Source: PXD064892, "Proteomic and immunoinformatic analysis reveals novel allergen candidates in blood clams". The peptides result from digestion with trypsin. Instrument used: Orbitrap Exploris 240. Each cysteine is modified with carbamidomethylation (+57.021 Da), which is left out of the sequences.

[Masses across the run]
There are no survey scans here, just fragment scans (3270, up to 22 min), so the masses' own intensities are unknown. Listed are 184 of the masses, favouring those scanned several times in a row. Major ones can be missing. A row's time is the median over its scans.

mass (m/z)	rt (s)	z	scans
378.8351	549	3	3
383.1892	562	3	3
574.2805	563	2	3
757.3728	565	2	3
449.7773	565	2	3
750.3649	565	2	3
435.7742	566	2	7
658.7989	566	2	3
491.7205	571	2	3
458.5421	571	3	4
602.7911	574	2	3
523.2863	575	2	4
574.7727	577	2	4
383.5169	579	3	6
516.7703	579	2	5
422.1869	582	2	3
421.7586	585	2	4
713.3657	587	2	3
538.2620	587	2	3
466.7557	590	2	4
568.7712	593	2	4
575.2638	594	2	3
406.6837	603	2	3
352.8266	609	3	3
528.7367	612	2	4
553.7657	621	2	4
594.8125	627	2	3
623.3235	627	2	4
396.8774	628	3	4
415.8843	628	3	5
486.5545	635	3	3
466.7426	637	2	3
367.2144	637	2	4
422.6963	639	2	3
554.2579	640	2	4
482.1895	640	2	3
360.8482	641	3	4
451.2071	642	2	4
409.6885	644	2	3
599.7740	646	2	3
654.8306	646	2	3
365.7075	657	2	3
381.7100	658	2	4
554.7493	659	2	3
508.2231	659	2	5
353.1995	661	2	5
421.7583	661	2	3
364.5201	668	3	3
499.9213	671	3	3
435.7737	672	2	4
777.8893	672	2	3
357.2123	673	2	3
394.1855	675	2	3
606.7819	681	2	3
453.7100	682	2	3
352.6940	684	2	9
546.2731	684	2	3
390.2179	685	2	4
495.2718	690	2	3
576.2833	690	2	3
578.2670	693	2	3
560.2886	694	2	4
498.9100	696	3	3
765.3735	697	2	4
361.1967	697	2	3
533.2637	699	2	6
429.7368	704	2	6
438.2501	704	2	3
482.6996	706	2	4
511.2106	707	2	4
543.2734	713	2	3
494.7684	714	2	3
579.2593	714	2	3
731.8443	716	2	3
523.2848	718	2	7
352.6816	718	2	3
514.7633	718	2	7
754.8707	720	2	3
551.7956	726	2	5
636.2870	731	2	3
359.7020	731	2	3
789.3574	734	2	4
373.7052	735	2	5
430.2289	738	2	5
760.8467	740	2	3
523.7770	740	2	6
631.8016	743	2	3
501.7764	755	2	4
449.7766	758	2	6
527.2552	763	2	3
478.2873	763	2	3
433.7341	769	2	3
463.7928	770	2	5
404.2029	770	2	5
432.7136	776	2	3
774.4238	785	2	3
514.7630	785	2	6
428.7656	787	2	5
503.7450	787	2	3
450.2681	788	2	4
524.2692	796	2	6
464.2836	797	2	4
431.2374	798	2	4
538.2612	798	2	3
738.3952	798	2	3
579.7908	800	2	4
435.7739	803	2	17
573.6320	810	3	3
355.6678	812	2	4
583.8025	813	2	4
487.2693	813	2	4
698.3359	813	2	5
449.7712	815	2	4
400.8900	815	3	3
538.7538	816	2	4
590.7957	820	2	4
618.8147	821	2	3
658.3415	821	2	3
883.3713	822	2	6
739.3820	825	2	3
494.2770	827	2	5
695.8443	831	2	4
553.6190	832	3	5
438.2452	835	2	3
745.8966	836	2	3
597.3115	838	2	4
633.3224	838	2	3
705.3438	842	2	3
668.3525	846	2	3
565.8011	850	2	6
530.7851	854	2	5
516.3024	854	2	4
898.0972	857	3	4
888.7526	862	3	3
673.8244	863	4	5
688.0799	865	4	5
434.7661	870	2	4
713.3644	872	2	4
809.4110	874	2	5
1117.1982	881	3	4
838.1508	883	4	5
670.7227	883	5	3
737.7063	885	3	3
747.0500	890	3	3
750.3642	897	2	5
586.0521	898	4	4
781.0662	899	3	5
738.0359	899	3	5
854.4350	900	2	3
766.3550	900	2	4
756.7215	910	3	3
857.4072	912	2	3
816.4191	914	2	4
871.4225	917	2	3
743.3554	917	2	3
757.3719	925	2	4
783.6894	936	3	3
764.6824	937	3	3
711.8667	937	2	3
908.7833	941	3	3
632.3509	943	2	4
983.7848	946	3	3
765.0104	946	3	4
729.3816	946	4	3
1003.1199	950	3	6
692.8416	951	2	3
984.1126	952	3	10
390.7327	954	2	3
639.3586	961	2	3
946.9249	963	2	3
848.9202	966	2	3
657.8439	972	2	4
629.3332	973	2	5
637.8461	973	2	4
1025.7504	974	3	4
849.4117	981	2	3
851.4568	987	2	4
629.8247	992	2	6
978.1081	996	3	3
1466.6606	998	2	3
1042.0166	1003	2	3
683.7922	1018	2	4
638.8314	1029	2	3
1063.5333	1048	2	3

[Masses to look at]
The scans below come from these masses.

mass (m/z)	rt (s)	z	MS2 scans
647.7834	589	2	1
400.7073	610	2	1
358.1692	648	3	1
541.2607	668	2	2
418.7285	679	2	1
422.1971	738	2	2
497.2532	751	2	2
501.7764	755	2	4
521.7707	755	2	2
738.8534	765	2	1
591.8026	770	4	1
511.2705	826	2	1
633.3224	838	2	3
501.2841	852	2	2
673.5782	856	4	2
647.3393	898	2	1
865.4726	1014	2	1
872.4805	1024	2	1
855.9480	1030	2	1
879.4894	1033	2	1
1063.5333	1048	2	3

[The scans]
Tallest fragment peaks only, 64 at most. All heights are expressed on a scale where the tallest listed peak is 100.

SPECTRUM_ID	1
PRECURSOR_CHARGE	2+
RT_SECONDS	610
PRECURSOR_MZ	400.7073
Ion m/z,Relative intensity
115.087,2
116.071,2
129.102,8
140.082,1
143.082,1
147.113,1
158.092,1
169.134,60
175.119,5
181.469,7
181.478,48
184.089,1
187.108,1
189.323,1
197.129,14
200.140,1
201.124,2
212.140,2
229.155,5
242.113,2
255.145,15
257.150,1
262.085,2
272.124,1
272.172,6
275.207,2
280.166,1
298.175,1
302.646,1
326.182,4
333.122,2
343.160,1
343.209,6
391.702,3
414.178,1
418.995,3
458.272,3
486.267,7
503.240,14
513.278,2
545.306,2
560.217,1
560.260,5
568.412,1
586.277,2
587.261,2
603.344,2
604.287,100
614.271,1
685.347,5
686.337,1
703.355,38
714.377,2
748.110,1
Ions assigned:
175.119 y1
343.209 y3
503.240 y4
604.287 y5
302.646 y5 2+
703.355 y6
197.129 b2
298.175 b3
158.092 y1-NH3
326.182 y3-NH3
586.277 y5-H2O
587.261 y5-NH3
685.347 y6-H2O
280.166 b3-H2O
169.134 a2
391.702 precursor-H2O 2+
201.124 int(VT)
262.085 int(TC)
Proposed peptide: PVTCPAR
Estimated confidence: 60%
Close rivals: VPTCPAR (prob. 15%); another sequence or form (prob. 25%)

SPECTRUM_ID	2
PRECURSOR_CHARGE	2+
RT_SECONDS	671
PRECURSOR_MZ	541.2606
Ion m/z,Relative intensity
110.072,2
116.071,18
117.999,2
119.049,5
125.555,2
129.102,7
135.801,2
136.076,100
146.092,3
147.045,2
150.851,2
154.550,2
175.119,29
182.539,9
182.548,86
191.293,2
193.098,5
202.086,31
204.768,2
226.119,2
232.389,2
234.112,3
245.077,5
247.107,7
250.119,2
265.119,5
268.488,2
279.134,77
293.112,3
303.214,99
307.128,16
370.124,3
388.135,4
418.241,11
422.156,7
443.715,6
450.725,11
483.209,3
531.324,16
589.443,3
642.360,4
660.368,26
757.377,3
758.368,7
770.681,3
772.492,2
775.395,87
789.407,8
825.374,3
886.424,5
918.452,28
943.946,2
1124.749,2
Ions assigned:
175.119 y1
303.214 y2
418.241 y3
531.324 y4
660.368 y5
789.407 y6
918.452 y7
293.112 b2
422.156 b3
642.360 y5-H2O
450.725 y7-H2O 2+
265.119 a2
370.124 int(EEE-H2O)
388.135 int(EEE)
136.076 imm(Y)
Proposed peptide: YEEEIN[Deamidated]KR
Estimated confidence: 99%
Close rivals: none

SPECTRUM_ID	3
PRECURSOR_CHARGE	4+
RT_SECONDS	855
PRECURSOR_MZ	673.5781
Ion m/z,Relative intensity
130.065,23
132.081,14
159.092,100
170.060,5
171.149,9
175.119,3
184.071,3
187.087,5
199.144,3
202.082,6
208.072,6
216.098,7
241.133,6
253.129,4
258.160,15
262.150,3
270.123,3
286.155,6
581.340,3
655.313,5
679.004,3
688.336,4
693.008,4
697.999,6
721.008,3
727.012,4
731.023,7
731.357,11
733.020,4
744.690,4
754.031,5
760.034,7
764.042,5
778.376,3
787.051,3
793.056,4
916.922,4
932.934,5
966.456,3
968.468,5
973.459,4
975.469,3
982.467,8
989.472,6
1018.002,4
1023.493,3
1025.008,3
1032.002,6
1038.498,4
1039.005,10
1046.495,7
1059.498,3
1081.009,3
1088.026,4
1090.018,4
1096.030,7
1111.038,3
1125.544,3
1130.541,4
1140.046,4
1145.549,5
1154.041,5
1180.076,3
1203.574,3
Ions assigned: none made
Proposed peptide: not identified

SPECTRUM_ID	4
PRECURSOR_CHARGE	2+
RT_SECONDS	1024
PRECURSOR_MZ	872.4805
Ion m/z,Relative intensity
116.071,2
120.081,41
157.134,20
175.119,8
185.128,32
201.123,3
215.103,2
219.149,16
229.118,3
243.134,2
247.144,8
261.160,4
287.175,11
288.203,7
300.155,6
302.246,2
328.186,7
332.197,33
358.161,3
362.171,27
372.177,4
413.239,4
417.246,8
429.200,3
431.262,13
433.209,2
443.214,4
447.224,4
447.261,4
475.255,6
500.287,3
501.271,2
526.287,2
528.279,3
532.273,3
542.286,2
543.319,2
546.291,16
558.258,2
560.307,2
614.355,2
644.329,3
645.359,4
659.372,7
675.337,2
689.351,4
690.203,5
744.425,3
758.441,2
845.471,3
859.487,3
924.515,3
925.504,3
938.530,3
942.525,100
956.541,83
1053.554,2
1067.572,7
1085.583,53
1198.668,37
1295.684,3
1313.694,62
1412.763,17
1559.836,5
Ions assigned: none made
Proposed peptide: no confident match

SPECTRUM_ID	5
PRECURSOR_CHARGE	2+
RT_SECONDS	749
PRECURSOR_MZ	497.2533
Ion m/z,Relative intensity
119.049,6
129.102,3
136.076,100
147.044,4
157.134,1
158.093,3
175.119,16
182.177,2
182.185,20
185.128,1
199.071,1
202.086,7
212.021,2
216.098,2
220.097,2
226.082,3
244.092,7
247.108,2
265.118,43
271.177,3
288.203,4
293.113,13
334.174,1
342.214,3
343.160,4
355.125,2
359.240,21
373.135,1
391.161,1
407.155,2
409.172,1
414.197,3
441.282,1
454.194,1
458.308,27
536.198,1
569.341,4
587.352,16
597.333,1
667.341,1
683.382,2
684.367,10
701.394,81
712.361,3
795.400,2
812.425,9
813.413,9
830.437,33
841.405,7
Ions assigned:
175.119 y1
288.203 y2
359.240 y3
458.308 y4
587.352 y5
701.394 y6
830.437 y7
293.113 b2
407.155 b3
536.198 b4
158.093 y1-NH3
271.177 y2-NH3
342.214 y3-NH3
441.282 y4-NH3
569.341 y5-H2O
683.382 y6-H2O
684.367 y6-NH3
812.425 y7-H2O
813.413 y7-NH3
265.118 a2
157.134 int(AL-CO)
185.128 int(AL)
216.098 int(EN-CO)
226.082 int(EN-H2O)
244.092 int(EN)
343.160 int(NEV)
355.125 int(ENE-H2O)
373.135 int(ENE)
414.197 int(NEVA)
136.076 imm(Y)
Proposed peptide: YENEVALR
Estimated confidence: 99%
Close rivals: none

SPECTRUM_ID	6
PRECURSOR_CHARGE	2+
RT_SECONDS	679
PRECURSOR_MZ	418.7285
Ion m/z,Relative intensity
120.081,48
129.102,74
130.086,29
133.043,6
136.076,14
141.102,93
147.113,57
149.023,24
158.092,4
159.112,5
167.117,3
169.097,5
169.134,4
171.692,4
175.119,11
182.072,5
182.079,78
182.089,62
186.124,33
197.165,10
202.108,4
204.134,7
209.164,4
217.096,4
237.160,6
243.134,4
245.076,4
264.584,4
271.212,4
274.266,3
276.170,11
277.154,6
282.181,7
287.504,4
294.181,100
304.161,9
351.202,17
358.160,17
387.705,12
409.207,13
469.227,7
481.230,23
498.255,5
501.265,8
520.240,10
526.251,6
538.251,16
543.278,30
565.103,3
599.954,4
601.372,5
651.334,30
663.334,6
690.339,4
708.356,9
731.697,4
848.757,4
Ions assigned:
147.113 y1
294.181 y2
651.334 y5
708.356 y6
186.124 b2
543.278 b5
690.339 b6
129.102 y1-H2O
130.086 y1-NH3
276.170 y2-H2O
277.154 y2-NH3
169.097 b2-NH3
526.251 b5-NH3
358.160 int(EVE)
120.081 imm(F)
Proposed peptide: KGEVEFK
Estimated confidence: 60%
Close rivals: another sequence or form (prob. 40%)

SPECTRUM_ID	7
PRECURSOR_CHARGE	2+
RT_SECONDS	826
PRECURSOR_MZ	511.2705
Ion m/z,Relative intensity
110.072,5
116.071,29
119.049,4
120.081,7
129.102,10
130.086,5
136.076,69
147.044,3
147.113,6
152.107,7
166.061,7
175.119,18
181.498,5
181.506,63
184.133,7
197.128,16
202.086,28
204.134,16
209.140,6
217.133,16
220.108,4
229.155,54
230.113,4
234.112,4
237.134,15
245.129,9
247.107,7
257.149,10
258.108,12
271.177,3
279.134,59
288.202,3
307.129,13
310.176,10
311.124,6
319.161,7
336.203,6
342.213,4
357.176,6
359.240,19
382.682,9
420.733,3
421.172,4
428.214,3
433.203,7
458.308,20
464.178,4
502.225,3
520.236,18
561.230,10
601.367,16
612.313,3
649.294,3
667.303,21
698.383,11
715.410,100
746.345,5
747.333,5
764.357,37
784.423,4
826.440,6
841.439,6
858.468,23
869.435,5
Relative to scan 5, the neutral mass is about 28.03 Da heavier. The peaks in common include that scan's y1, y2, y3 and y4. Moved by the same mass: scan 5's y7 to 858.468.
Ions assigned:
175.119 y1
288.202 y2
359.240 y3
458.308 y4
601.367 y5
715.410 y6
858.468 y7
307.129 b2
421.172 b3
271.177 y2-NH3
342.213 y3-NH3
698.383 y6-NH3
841.439 y7-NH3
420.733 y7-H2O 2+
279.134 a2
230.113 int(E[Methyl]N-CO)
258.108 int(E[Methyl]N)
357.176 int(NE[Methyl]V)
428.214 int(NE[Methyl]VA)
136.076 imm(Y)
Proposed peptide: YE[Methyl]NE[Methyl]VALR
Estimated confidence: 90%
Close rivals: none

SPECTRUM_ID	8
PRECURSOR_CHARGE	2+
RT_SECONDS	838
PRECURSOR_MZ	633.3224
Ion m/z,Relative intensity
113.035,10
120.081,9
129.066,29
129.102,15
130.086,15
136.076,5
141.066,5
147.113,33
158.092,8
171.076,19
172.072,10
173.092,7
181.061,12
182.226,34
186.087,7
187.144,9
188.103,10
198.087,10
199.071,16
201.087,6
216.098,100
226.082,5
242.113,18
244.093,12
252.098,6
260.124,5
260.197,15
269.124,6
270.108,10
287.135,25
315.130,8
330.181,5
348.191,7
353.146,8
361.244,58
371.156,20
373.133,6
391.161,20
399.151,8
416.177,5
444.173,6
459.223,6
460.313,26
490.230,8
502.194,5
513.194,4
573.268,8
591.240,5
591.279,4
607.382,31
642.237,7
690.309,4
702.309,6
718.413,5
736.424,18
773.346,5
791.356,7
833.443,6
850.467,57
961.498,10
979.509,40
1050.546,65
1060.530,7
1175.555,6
Ions assigned:
147.113 y1
260.197 y2
361.244 y3
460.313 y4
607.382 y5
736.424 y6
850.467 y7
979.509 y8
1050.546 y9
216.098 b2
287.135 b3
416.177 b4
129.102 y1-H2O
130.086 y1-NH3
718.413 y6-H2O
833.443 y7-NH3
961.498 y8-H2O
198.087 b2-H2O
199.071 b2-NH3
269.124 b3-H2O
270.108 b3-NH3
399.151 b4-NH3
513.194 b5-NH3
642.237 b6-NH3
188.103 a2
158.092 int(NA-CO)
173.092 int(AE-CO)
186.087 int(NA)
201.087 int(AE)
226.082 int(EN-H2O)
244.093 int(EN)
315.130 int(NAE)
330.181 int(FVT-H2O)
348.191 int(FVT)
373.133 int(ENE)
391.161 int(NEF)
444.173 int(AENE)
490.230 int(NEFV)
120.081 imm(F)
Proposed peptide: TNAENEFVTIK
Estimated confidence: 99%
Close rivals: none

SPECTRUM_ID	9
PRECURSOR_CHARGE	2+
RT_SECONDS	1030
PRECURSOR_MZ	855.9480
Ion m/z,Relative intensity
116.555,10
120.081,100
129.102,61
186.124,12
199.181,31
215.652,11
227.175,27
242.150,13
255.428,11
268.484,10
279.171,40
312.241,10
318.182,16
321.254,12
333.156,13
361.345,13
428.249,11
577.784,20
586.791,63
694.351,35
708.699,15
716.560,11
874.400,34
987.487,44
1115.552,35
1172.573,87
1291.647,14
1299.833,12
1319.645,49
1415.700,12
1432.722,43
Ions assigned:
279.171 y2
428.249 b4
874.400 b8
987.487 b9
1115.552 b10
1172.573 b11
586.791 b11 2+
1319.645 b12
1432.722 b13
577.784 b11-H2O 2+
1415.700 b13-NH3
1291.647 a12
199.181 int(LI-CO)
227.175 int(LI)
242.150 int(LQ)
318.182 int(GFL)
333.156 int(QGF)
120.081 imm(F)
Proposed peptide: KLADQCTGLQGFLIF
Estimated confidence: 85%
Close rivals: KLADQCTGLQGFLLF (prob. 10%)

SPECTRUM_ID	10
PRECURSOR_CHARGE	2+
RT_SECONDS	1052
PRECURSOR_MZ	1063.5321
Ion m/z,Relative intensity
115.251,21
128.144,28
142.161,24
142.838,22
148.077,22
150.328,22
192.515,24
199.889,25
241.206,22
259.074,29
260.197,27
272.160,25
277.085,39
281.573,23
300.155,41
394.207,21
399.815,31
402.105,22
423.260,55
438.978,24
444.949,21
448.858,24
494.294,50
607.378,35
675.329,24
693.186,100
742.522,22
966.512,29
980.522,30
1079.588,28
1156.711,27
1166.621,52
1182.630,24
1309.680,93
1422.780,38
Ions assigned:
260.197 y2
423.260 y3
494.294 y4
607.378 y5
966.512 y8
1079.588 y9
1166.621 y10
Proposed peptide: TDLEMQIESLTEELAYLK
Estimated confidence: 90%
Close rivals: none

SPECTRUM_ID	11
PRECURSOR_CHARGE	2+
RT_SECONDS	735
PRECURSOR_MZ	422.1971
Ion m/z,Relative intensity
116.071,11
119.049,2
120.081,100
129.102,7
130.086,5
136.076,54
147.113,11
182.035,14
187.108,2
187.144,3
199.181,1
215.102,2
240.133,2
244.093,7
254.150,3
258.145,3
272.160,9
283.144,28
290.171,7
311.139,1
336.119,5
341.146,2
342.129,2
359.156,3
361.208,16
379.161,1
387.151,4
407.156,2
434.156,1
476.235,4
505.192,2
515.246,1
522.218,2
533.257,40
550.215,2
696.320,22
Ions assigned:
147.113 y1
290.171 y2
361.208 y3
476.235 y4
533.257 y5
696.320 y6
311.139 b2
129.102 y1-H2O
130.086 y1-NH3
272.160 y2-H2O
515.246 y5-H2O
283.144 a2
187.108 int(AE[Methyl]-CO)
215.102 int(AE[Methyl])
244.093 int(GDA)
336.119 int(YGD)
387.151 int(GDAE[Methyl])
407.156 int(YGDA)
120.081 imm(F)
136.076 imm(Y)
Proposed peptide: FYGDAE[Methyl]K
Estimated confidence: 90%
Close rivals: none

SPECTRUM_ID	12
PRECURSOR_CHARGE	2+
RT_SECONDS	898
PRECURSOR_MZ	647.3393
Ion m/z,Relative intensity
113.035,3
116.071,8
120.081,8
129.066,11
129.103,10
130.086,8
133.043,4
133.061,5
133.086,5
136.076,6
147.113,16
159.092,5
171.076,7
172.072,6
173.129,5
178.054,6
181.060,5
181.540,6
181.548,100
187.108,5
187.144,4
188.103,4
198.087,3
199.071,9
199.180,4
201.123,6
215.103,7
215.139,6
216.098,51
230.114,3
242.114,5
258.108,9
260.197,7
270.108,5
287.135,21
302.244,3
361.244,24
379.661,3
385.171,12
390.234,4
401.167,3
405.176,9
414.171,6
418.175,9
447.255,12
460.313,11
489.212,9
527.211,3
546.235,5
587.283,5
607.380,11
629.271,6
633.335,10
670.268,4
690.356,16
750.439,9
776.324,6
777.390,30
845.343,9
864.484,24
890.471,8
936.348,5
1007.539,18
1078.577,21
Relative to scan 8, the neutral mass is about 28.03 Da heavier. Shared peaks include that scan's b2, b3, y1, y2, y3, y4 and y5. Shifted by that mass: scan 8's y8 to 1007.539, y9 to 1078.577.
Ions assigned:
147.113 y1
260.197 y2
361.244 y3
460.313 y4
607.380 y5
750.439 y6
864.484 y7
1007.539 y8
1078.577 y9
216.098 b2
287.135 b3
129.103 y1-H2O
130.086 y1-NH3
198.087 b2-H2O
199.071 b2-NH3
270.108 b3-NH3
527.211 b5-NH3
670.268 b6-NH3
188.103 a2
401.167 int(E[Methyl]NE[Methyl])
405.176 int(NE[Methyl]F)
120.081 imm(F)
Proposed peptide: TNAE[Methyl]NE[Methyl]FVTIK
Estimated confidence: 90%
Close rivals: none

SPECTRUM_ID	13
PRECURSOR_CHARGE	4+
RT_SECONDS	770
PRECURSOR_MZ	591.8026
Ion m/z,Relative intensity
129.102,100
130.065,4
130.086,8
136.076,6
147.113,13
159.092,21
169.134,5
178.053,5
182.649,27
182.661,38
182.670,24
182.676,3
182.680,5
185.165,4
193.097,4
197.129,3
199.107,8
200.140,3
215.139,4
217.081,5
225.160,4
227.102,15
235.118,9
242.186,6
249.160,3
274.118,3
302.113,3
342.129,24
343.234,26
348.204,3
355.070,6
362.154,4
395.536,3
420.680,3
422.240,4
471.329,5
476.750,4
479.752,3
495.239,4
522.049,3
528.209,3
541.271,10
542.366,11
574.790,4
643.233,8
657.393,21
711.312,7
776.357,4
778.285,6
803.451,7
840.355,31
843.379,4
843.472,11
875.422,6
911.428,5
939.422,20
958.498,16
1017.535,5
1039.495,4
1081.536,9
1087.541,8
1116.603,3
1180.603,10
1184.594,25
Ions assigned:
147.113 y1
343.234 y3
471.329 y4
542.366 y5
657.393 y6
843.472 y7
422.240 y7 2+
958.498 y8
479.752 y8 2+
1087.541 y9
1184.594 y10
395.536 y10 3+
242.186 b2
476.750 b8 2+
1081.536 b9
541.271 b9 2+
1180.603 b10
129.102 y1-H2O
130.086 y1-NH3
225.160 b2-NH3
1017.535 b9-CH4SO
1116.603 b10-CH4SO
342.129 int(PED)
348.204 int(PHL)
495.239 int(PHLM[Oxidation])
528.209 int(PEDW)
643.233 int(PEDWD)
711.312 int(PHLM[Oxidation]SE)
159.092 imm(W)
Proposed peptide: LKPHLM[Oxidation]SEEVPEDWDAKPVK
Estimated confidence: 95%
Close rivals: none

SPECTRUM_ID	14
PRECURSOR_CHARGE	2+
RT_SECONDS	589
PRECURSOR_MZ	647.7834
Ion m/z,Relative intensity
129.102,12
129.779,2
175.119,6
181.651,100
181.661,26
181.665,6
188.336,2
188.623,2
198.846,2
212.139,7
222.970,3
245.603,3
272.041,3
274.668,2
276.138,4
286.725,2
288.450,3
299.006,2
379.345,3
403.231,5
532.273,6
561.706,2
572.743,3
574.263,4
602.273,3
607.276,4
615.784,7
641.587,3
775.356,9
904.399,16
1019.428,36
Ions assigned: none made
Proposed peptide: unidentified

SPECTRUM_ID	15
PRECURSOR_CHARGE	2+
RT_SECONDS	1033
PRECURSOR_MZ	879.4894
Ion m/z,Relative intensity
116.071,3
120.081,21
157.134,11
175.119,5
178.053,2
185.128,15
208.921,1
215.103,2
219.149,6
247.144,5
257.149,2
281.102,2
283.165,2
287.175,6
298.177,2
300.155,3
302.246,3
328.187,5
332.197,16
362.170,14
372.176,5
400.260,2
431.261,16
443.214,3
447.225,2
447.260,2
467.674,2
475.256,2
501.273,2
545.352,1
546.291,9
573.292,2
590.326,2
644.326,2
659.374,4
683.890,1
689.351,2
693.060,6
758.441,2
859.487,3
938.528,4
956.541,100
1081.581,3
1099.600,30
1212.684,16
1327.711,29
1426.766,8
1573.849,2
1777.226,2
Ions assigned:
175.119 y1
758.441 y6
859.487 y7
956.541 y8
431.261 b4
546.291 b5
659.374 b6
1099.600 b10
1212.684 b11
1327.711 b12
938.528 y8-H2O
1081.581 b10-H2O
219.149 int(VF-CO)
247.144 int(VF)
257.149 int(LE[Methyl])
298.177 int(PTV)
328.187 int(VID)
372.176 int(DLE[Methyl])
475.256 int(VFID)
120.081 imm(F)
Proposed peptide: AVFIDLE[Methyl]PTVIDE[Methyl]IR
Estimated confidence: 80%
Close rivals: AVFIDLE[Methyl]PTVID[Methyl]EIR (prob. 5%)

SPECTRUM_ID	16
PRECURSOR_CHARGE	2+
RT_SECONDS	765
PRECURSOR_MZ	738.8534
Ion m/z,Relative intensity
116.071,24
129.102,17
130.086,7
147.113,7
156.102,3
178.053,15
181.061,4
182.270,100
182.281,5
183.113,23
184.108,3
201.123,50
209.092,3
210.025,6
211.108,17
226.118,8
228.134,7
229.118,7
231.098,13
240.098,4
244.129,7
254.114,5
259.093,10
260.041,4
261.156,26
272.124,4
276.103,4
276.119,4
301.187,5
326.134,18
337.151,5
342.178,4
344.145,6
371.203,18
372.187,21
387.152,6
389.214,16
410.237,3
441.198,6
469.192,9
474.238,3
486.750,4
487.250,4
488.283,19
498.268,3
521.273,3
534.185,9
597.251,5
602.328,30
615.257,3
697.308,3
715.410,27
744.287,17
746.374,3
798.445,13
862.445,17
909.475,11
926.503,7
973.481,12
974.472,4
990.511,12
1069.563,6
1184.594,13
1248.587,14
Ions assigned:
147.113 y1
261.156 y2
389.214 y3
488.283 y4
602.328 y5
715.410 y6
862.445 y7
990.511 y8
1248.587 y10
229.118 b2
344.145 b3
615.257 b5
129.102 y1-H2O
130.086 y1-NH3
244.129 y2-NH3
371.203 y3-H2O
372.187 y3-NH3
798.445 y7-CH4SO
926.503 y8-CH4SO
973.481 y8-NH3
1069.563 y9-CH4SO
1184.594 y10-CH4SO
211.108 b2-H2O
326.134 b3-H2O
469.192 b4-H2O
597.251 b5-H2O
744.287 b6-H2O
201.123 a2
228.134 int(LN)
231.098 int(DE[Methyl]-CO)
254.114 int(E[Methyl]Q-H2O)
259.093 int(DE[Methyl])
272.124 int(E[Methyl]Q)
276.103 int(QM[Oxidation])
342.178 int(NVQ)
387.152 int(DE[Methyl]Q)
474.238 int(M[Oxidation]LNV)
534.185 int(DE[Methyl]QM[Oxidation])
Proposed peptide: EVDE[Methyl]QM[Oxidation]LNVQNK
Estimated confidence: 90%
Close rivals: none

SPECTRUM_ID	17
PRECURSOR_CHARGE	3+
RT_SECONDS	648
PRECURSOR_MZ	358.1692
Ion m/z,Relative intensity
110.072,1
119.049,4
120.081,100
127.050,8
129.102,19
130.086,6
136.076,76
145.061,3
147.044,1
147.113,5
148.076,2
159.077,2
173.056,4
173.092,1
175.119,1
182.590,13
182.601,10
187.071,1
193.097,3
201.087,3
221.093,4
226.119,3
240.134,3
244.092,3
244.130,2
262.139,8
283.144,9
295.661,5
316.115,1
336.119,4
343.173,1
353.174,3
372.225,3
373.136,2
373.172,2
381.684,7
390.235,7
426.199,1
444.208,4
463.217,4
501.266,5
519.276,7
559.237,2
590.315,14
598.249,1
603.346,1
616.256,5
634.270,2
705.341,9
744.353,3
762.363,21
Against scan 11, the neutral mass is about 229.11 Da heavier. The peaks in common include that scan's y1. Moved by the same mass: scan 11's y2 to 519.276 (y4 here), y3 to 590.315 (y5 here), y4 to 705.341 (y6 here), y5 to 762.363 (y7 here).
Ions assigned:
147.113 y1
262.139 y2
390.235 y3
519.276 y4
590.315 y5
295.661 y5 2+
705.341 y6
353.174 y6 2+
762.363 y7
381.684 y7 2+
463.217 y8 2+
129.102 y1-H2O
130.086 y1-NH3
244.130 y2-H2O
372.225 y3-H2O
501.266 y4-H2O
744.353 y7-H2O
373.172 y7-NH3 2+
283.144 a2
145.061 int(GD-CO)
159.077 int(DA-CO)
173.056 int(GD)
173.092 int(AE-CO)
187.071 int(DA)
193.097 int(YG-CO)
201.087 int(AE)
221.093 int(YG)
244.092 int(GDA)
316.115 int(DAE)
336.119 int(YGD)
373.136 int(GDAE)
444.208 int(DAEK)
120.081 imm(F)
136.076 imm(Y)
Proposed peptide: FYGDAEKDK
Estimated confidence: 99%
Close rivals: none

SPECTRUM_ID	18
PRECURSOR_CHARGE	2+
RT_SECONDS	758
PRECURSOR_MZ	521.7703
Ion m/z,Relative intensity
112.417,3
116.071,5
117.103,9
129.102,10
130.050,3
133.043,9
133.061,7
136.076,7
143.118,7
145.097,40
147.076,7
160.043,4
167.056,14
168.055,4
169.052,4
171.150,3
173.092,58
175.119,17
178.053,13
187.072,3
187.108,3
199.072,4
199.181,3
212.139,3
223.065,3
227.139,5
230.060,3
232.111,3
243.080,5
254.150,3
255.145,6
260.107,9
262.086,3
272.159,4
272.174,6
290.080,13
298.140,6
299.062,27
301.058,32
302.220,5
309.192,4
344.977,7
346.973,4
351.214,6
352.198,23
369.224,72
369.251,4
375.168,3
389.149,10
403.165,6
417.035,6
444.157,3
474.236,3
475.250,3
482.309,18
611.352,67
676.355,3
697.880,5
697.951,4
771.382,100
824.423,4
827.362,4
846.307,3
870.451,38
Ions assigned: none made
Proposed peptide: not identified

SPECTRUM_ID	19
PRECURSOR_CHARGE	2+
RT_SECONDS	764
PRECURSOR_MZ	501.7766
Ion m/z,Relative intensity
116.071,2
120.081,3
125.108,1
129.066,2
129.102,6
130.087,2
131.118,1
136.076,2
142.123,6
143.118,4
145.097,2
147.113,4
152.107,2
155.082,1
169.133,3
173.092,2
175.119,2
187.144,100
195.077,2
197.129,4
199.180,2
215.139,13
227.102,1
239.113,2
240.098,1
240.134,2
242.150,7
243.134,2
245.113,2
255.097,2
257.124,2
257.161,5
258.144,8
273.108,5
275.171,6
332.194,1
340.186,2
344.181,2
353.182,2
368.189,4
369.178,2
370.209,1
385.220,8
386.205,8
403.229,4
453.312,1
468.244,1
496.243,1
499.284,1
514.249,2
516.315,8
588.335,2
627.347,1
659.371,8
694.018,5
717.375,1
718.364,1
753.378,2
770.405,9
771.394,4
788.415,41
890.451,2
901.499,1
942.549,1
Ions assigned:
147.113 y1
275.171 y2
403.229 y3
516.315 y4
659.371 y5
788.415 y6
901.499 y7
215.139 b2
344.181 b3
129.102 y1-H2O
130.087 y1-NH3
257.161 y2-H2O
258.144 y2-NH3
385.220 y3-H2O
386.205 y3-NH3
499.284 y4-NH3
770.405 y6-H2O
771.394 y6-NH3
197.129 b2-H2O
187.144 a2
242.150 int(LQ)
243.134 int(IE)
245.113 int(EE[Methyl]-CO)
255.097 int(EE[Methyl]-H2O)
257.124 int(QQ)
273.108 int(EE[Methyl])
370.209 int(LQQ)
514.249 int(EE[Methyl]LQ)
Proposed peptide: TIEE[Methyl]LQQK
Estimated confidence: 85%
Close rivals: TIE[Methyl]ELQQK (prob. 5%)

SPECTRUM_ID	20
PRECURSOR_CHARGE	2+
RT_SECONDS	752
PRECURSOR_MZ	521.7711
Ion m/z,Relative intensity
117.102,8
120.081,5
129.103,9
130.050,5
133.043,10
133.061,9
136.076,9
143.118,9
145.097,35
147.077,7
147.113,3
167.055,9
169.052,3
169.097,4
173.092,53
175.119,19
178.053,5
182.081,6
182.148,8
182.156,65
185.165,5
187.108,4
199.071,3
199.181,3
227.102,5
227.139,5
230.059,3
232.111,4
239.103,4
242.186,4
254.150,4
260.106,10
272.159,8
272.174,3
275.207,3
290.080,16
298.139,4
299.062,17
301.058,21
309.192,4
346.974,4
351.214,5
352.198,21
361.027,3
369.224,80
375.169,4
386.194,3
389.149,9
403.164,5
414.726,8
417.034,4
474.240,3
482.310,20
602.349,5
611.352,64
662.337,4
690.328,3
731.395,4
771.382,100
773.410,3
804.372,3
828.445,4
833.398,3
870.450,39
Ions assigned: none made
Proposed peptide: not identified

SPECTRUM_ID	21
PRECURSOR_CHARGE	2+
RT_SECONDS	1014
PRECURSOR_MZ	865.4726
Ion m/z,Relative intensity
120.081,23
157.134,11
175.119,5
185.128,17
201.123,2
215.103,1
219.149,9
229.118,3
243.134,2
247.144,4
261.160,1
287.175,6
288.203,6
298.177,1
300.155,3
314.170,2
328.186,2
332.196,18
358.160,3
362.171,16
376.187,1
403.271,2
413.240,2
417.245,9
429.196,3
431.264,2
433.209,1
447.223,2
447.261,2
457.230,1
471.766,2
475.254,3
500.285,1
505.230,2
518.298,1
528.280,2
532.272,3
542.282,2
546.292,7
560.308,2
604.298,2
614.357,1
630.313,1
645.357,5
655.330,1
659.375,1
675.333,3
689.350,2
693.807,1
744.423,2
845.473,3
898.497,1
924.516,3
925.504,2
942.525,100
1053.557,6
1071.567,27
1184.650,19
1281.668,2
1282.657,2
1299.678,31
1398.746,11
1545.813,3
Ions assigned:
175.119 y1
288.203 y2
417.245 y3
532.272 y4
645.357 y5
744.423 y6
845.473 y7
942.525 y8
471.766 y8 2+
1071.567 y9
1184.650 y10
1299.678 y11
431.264 b4
546.292 b5
659.375 b6
924.516 y8-H2O
925.504 y8-NH3
1053.557 y9-H2O
1281.668 y11-H2O
1282.657 y11-NH3
528.280 b5-H2O
403.271 a4
518.298 a5
201.123 int(TV)
219.149 int(VF-CO)
229.118 int(ID)
243.134 int(LE)
247.144 int(VF)
261.160 int(FI)
298.177 int(PTV)
328.186 int(VID)
358.160 int(DLE)
376.187 int(FID)
457.230 int(VIDE)
475.254 int(VFID)
655.330 int(PTVIDE)
120.081 imm(F)
Proposed peptide: AVFIDLEPTVIDEIR
Estimated confidence: 99%
Close rivals: none

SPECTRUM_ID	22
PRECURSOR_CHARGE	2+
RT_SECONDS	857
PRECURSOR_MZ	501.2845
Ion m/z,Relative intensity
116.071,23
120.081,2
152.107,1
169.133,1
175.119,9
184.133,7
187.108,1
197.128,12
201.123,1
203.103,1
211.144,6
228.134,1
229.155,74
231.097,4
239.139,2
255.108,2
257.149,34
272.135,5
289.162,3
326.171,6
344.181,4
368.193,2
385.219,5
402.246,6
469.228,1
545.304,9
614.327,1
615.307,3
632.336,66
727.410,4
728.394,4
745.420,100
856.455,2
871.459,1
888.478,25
Ions assigned:
175.119 y1
289.162 y2
402.246 y3
545.304 y4
632.336 y5
745.420 y6
888.478 y7
257.149 b2
272.135 y2-NH3
385.219 y3-NH3
614.327 y5-H2O
615.307 y5-NH3
727.410 y6-H2O
728.394 y6-NH3
871.459 y7-NH3
239.139 b2-H2O
229.155 a2
201.123 int(IS)
203.103 int(SE[Methyl]-CO)
228.134 int(LN)
231.097 int(SE[Methyl])
326.171 int(E[Methyl]IS-H2O)
344.181 int(E[Methyl]IS)
Proposed peptide: IE[Methyl]ISE[Methyl]LNR
Estimated confidence: 90%
Close rivals: none

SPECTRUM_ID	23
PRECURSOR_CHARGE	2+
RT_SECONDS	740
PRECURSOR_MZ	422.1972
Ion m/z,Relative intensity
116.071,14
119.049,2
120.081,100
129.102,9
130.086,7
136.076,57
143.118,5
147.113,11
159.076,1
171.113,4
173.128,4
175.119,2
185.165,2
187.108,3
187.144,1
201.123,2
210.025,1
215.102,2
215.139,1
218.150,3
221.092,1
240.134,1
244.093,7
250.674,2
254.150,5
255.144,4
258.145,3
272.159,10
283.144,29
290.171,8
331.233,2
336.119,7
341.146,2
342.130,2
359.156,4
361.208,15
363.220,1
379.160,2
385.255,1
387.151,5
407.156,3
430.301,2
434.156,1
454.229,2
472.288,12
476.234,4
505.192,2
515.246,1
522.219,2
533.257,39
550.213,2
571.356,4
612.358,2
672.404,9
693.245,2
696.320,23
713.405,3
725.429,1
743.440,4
Same precursor as scan 11 and at about the same time. Recurring here: scan 11's y1, y2, y3, y4, y5 and y6.
Ions assigned:
147.113 y1
290.171 y2
361.208 y3
476.234 y4
533.257 y5
696.320 y6
129.102 y1-H2O
130.086 y1-NH3
272.159 y2-H2O
515.246 y5-H2O
283.144 a2
187.108 int(AE[Methyl]-CO)
215.102 int(AE[Methyl])
221.092 int(YG)
244.093 int(GDA)
336.119 int(YGD)
387.151 int(GDAE[Methyl])
407.156 int(YGDA)
120.081 imm(F)
136.076 imm(Y)
Proposed peptide: FYGDAE[Methyl]K
Estimated confidence: 90%
Close rivals: none

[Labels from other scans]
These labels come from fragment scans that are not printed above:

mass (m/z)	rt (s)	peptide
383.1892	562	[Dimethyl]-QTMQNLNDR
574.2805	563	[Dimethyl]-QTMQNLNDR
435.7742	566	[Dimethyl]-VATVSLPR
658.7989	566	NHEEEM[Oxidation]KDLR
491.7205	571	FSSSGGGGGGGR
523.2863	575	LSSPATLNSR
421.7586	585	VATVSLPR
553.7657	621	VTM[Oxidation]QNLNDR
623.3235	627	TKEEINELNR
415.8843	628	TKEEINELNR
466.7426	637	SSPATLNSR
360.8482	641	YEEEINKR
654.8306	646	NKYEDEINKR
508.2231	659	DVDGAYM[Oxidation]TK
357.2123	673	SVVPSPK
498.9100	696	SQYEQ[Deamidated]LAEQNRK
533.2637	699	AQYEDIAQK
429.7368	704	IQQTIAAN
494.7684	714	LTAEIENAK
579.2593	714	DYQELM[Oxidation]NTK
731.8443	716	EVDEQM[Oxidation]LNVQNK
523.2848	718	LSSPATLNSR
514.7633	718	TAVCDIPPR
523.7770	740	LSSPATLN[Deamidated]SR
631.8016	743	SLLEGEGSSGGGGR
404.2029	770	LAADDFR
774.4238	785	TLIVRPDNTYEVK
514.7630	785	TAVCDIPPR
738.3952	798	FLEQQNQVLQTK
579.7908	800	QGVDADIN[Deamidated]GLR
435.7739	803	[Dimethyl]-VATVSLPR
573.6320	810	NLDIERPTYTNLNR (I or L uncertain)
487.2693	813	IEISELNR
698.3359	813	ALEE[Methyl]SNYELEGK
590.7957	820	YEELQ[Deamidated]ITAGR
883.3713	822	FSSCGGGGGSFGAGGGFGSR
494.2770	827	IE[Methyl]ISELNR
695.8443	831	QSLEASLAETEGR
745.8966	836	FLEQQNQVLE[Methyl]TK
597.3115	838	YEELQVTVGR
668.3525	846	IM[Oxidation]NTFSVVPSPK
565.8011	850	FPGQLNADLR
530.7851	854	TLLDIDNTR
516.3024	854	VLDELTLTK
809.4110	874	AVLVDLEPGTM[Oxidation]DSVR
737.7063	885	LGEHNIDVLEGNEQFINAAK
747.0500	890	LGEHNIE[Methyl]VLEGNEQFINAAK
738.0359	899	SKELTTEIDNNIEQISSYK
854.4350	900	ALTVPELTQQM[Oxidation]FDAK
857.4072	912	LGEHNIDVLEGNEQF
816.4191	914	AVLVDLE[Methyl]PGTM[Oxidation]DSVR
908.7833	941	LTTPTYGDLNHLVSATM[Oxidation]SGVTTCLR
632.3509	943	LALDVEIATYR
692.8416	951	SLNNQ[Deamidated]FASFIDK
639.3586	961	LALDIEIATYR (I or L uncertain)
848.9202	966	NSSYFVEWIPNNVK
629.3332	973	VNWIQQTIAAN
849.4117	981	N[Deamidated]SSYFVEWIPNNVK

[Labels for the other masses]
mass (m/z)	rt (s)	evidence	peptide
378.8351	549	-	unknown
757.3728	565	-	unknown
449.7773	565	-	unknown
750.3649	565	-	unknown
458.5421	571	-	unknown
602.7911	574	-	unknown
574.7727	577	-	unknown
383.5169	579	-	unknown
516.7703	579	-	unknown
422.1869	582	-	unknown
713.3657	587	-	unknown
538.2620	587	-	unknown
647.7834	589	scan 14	unknown
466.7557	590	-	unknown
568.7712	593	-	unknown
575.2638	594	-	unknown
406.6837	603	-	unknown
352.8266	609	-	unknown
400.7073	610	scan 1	PVTCPAR (uncertain)
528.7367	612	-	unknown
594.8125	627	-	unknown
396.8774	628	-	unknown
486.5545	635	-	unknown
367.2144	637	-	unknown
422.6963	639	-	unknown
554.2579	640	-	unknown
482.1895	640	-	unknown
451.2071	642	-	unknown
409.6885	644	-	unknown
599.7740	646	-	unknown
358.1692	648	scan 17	FYGDAEKDK
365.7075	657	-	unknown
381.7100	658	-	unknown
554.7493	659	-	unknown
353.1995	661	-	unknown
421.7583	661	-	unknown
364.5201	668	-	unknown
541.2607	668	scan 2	YEEEIN[Deamidated]KR
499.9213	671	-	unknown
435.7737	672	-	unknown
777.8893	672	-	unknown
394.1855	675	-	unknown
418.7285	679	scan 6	KGEVEFK (uncertain)
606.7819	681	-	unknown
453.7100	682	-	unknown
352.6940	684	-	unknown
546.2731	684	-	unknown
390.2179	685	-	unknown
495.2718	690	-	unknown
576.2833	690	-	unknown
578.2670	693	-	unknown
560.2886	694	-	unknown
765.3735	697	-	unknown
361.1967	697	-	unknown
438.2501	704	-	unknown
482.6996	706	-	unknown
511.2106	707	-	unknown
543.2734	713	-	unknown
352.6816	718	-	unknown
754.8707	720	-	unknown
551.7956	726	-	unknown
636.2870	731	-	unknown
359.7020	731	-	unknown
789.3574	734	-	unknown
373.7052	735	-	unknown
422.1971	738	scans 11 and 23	FYGDAE[Methyl]K
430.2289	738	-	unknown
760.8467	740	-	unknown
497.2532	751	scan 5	YENEVALR
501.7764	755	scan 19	TIEE[Methyl]LQQK (site uncertain)
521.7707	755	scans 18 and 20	unknown
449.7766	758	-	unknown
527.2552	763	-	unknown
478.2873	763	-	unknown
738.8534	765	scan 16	EVDE[Methyl]QM[Oxidation]LNVQNK
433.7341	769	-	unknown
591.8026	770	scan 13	LKPHLM[Oxidation]SEEVPEDWDAKPVK
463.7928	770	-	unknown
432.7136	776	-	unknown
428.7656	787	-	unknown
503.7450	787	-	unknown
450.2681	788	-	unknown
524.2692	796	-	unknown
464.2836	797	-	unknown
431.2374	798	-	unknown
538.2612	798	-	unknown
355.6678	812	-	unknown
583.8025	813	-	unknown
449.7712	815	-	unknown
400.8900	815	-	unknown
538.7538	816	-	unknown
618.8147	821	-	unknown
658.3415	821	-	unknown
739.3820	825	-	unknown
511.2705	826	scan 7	YE[Methyl]NE[Methyl]VALR
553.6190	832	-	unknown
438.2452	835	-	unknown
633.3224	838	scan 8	TNAENEFVTIK
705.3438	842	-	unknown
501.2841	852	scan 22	IE[Methyl]ISE[Methyl]LNR
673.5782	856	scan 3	unknown
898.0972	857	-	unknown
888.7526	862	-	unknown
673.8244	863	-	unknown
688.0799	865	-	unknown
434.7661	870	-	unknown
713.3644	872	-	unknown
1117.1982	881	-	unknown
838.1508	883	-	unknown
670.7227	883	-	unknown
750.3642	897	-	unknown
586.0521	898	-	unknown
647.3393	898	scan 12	TNAE[Methyl]NE[Methyl]FVTIK
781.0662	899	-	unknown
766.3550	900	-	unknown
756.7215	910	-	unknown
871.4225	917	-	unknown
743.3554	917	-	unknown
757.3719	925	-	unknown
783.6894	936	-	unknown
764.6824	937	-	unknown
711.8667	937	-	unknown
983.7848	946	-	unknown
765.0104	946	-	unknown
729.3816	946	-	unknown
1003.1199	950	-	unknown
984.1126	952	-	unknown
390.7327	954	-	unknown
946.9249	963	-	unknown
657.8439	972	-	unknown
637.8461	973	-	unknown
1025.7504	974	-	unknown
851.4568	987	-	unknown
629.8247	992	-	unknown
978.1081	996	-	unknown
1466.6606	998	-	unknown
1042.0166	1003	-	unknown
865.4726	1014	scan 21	AVFIDLEPTVIDEIR
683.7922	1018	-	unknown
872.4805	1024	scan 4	unknown
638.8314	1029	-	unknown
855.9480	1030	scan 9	KLADQCTGLQGFLIF
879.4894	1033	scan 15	AVFIDLE[Methyl]PTVIDE[Methyl]IR (site uncertain)
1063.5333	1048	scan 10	TDLEMQIESLTEELAYLK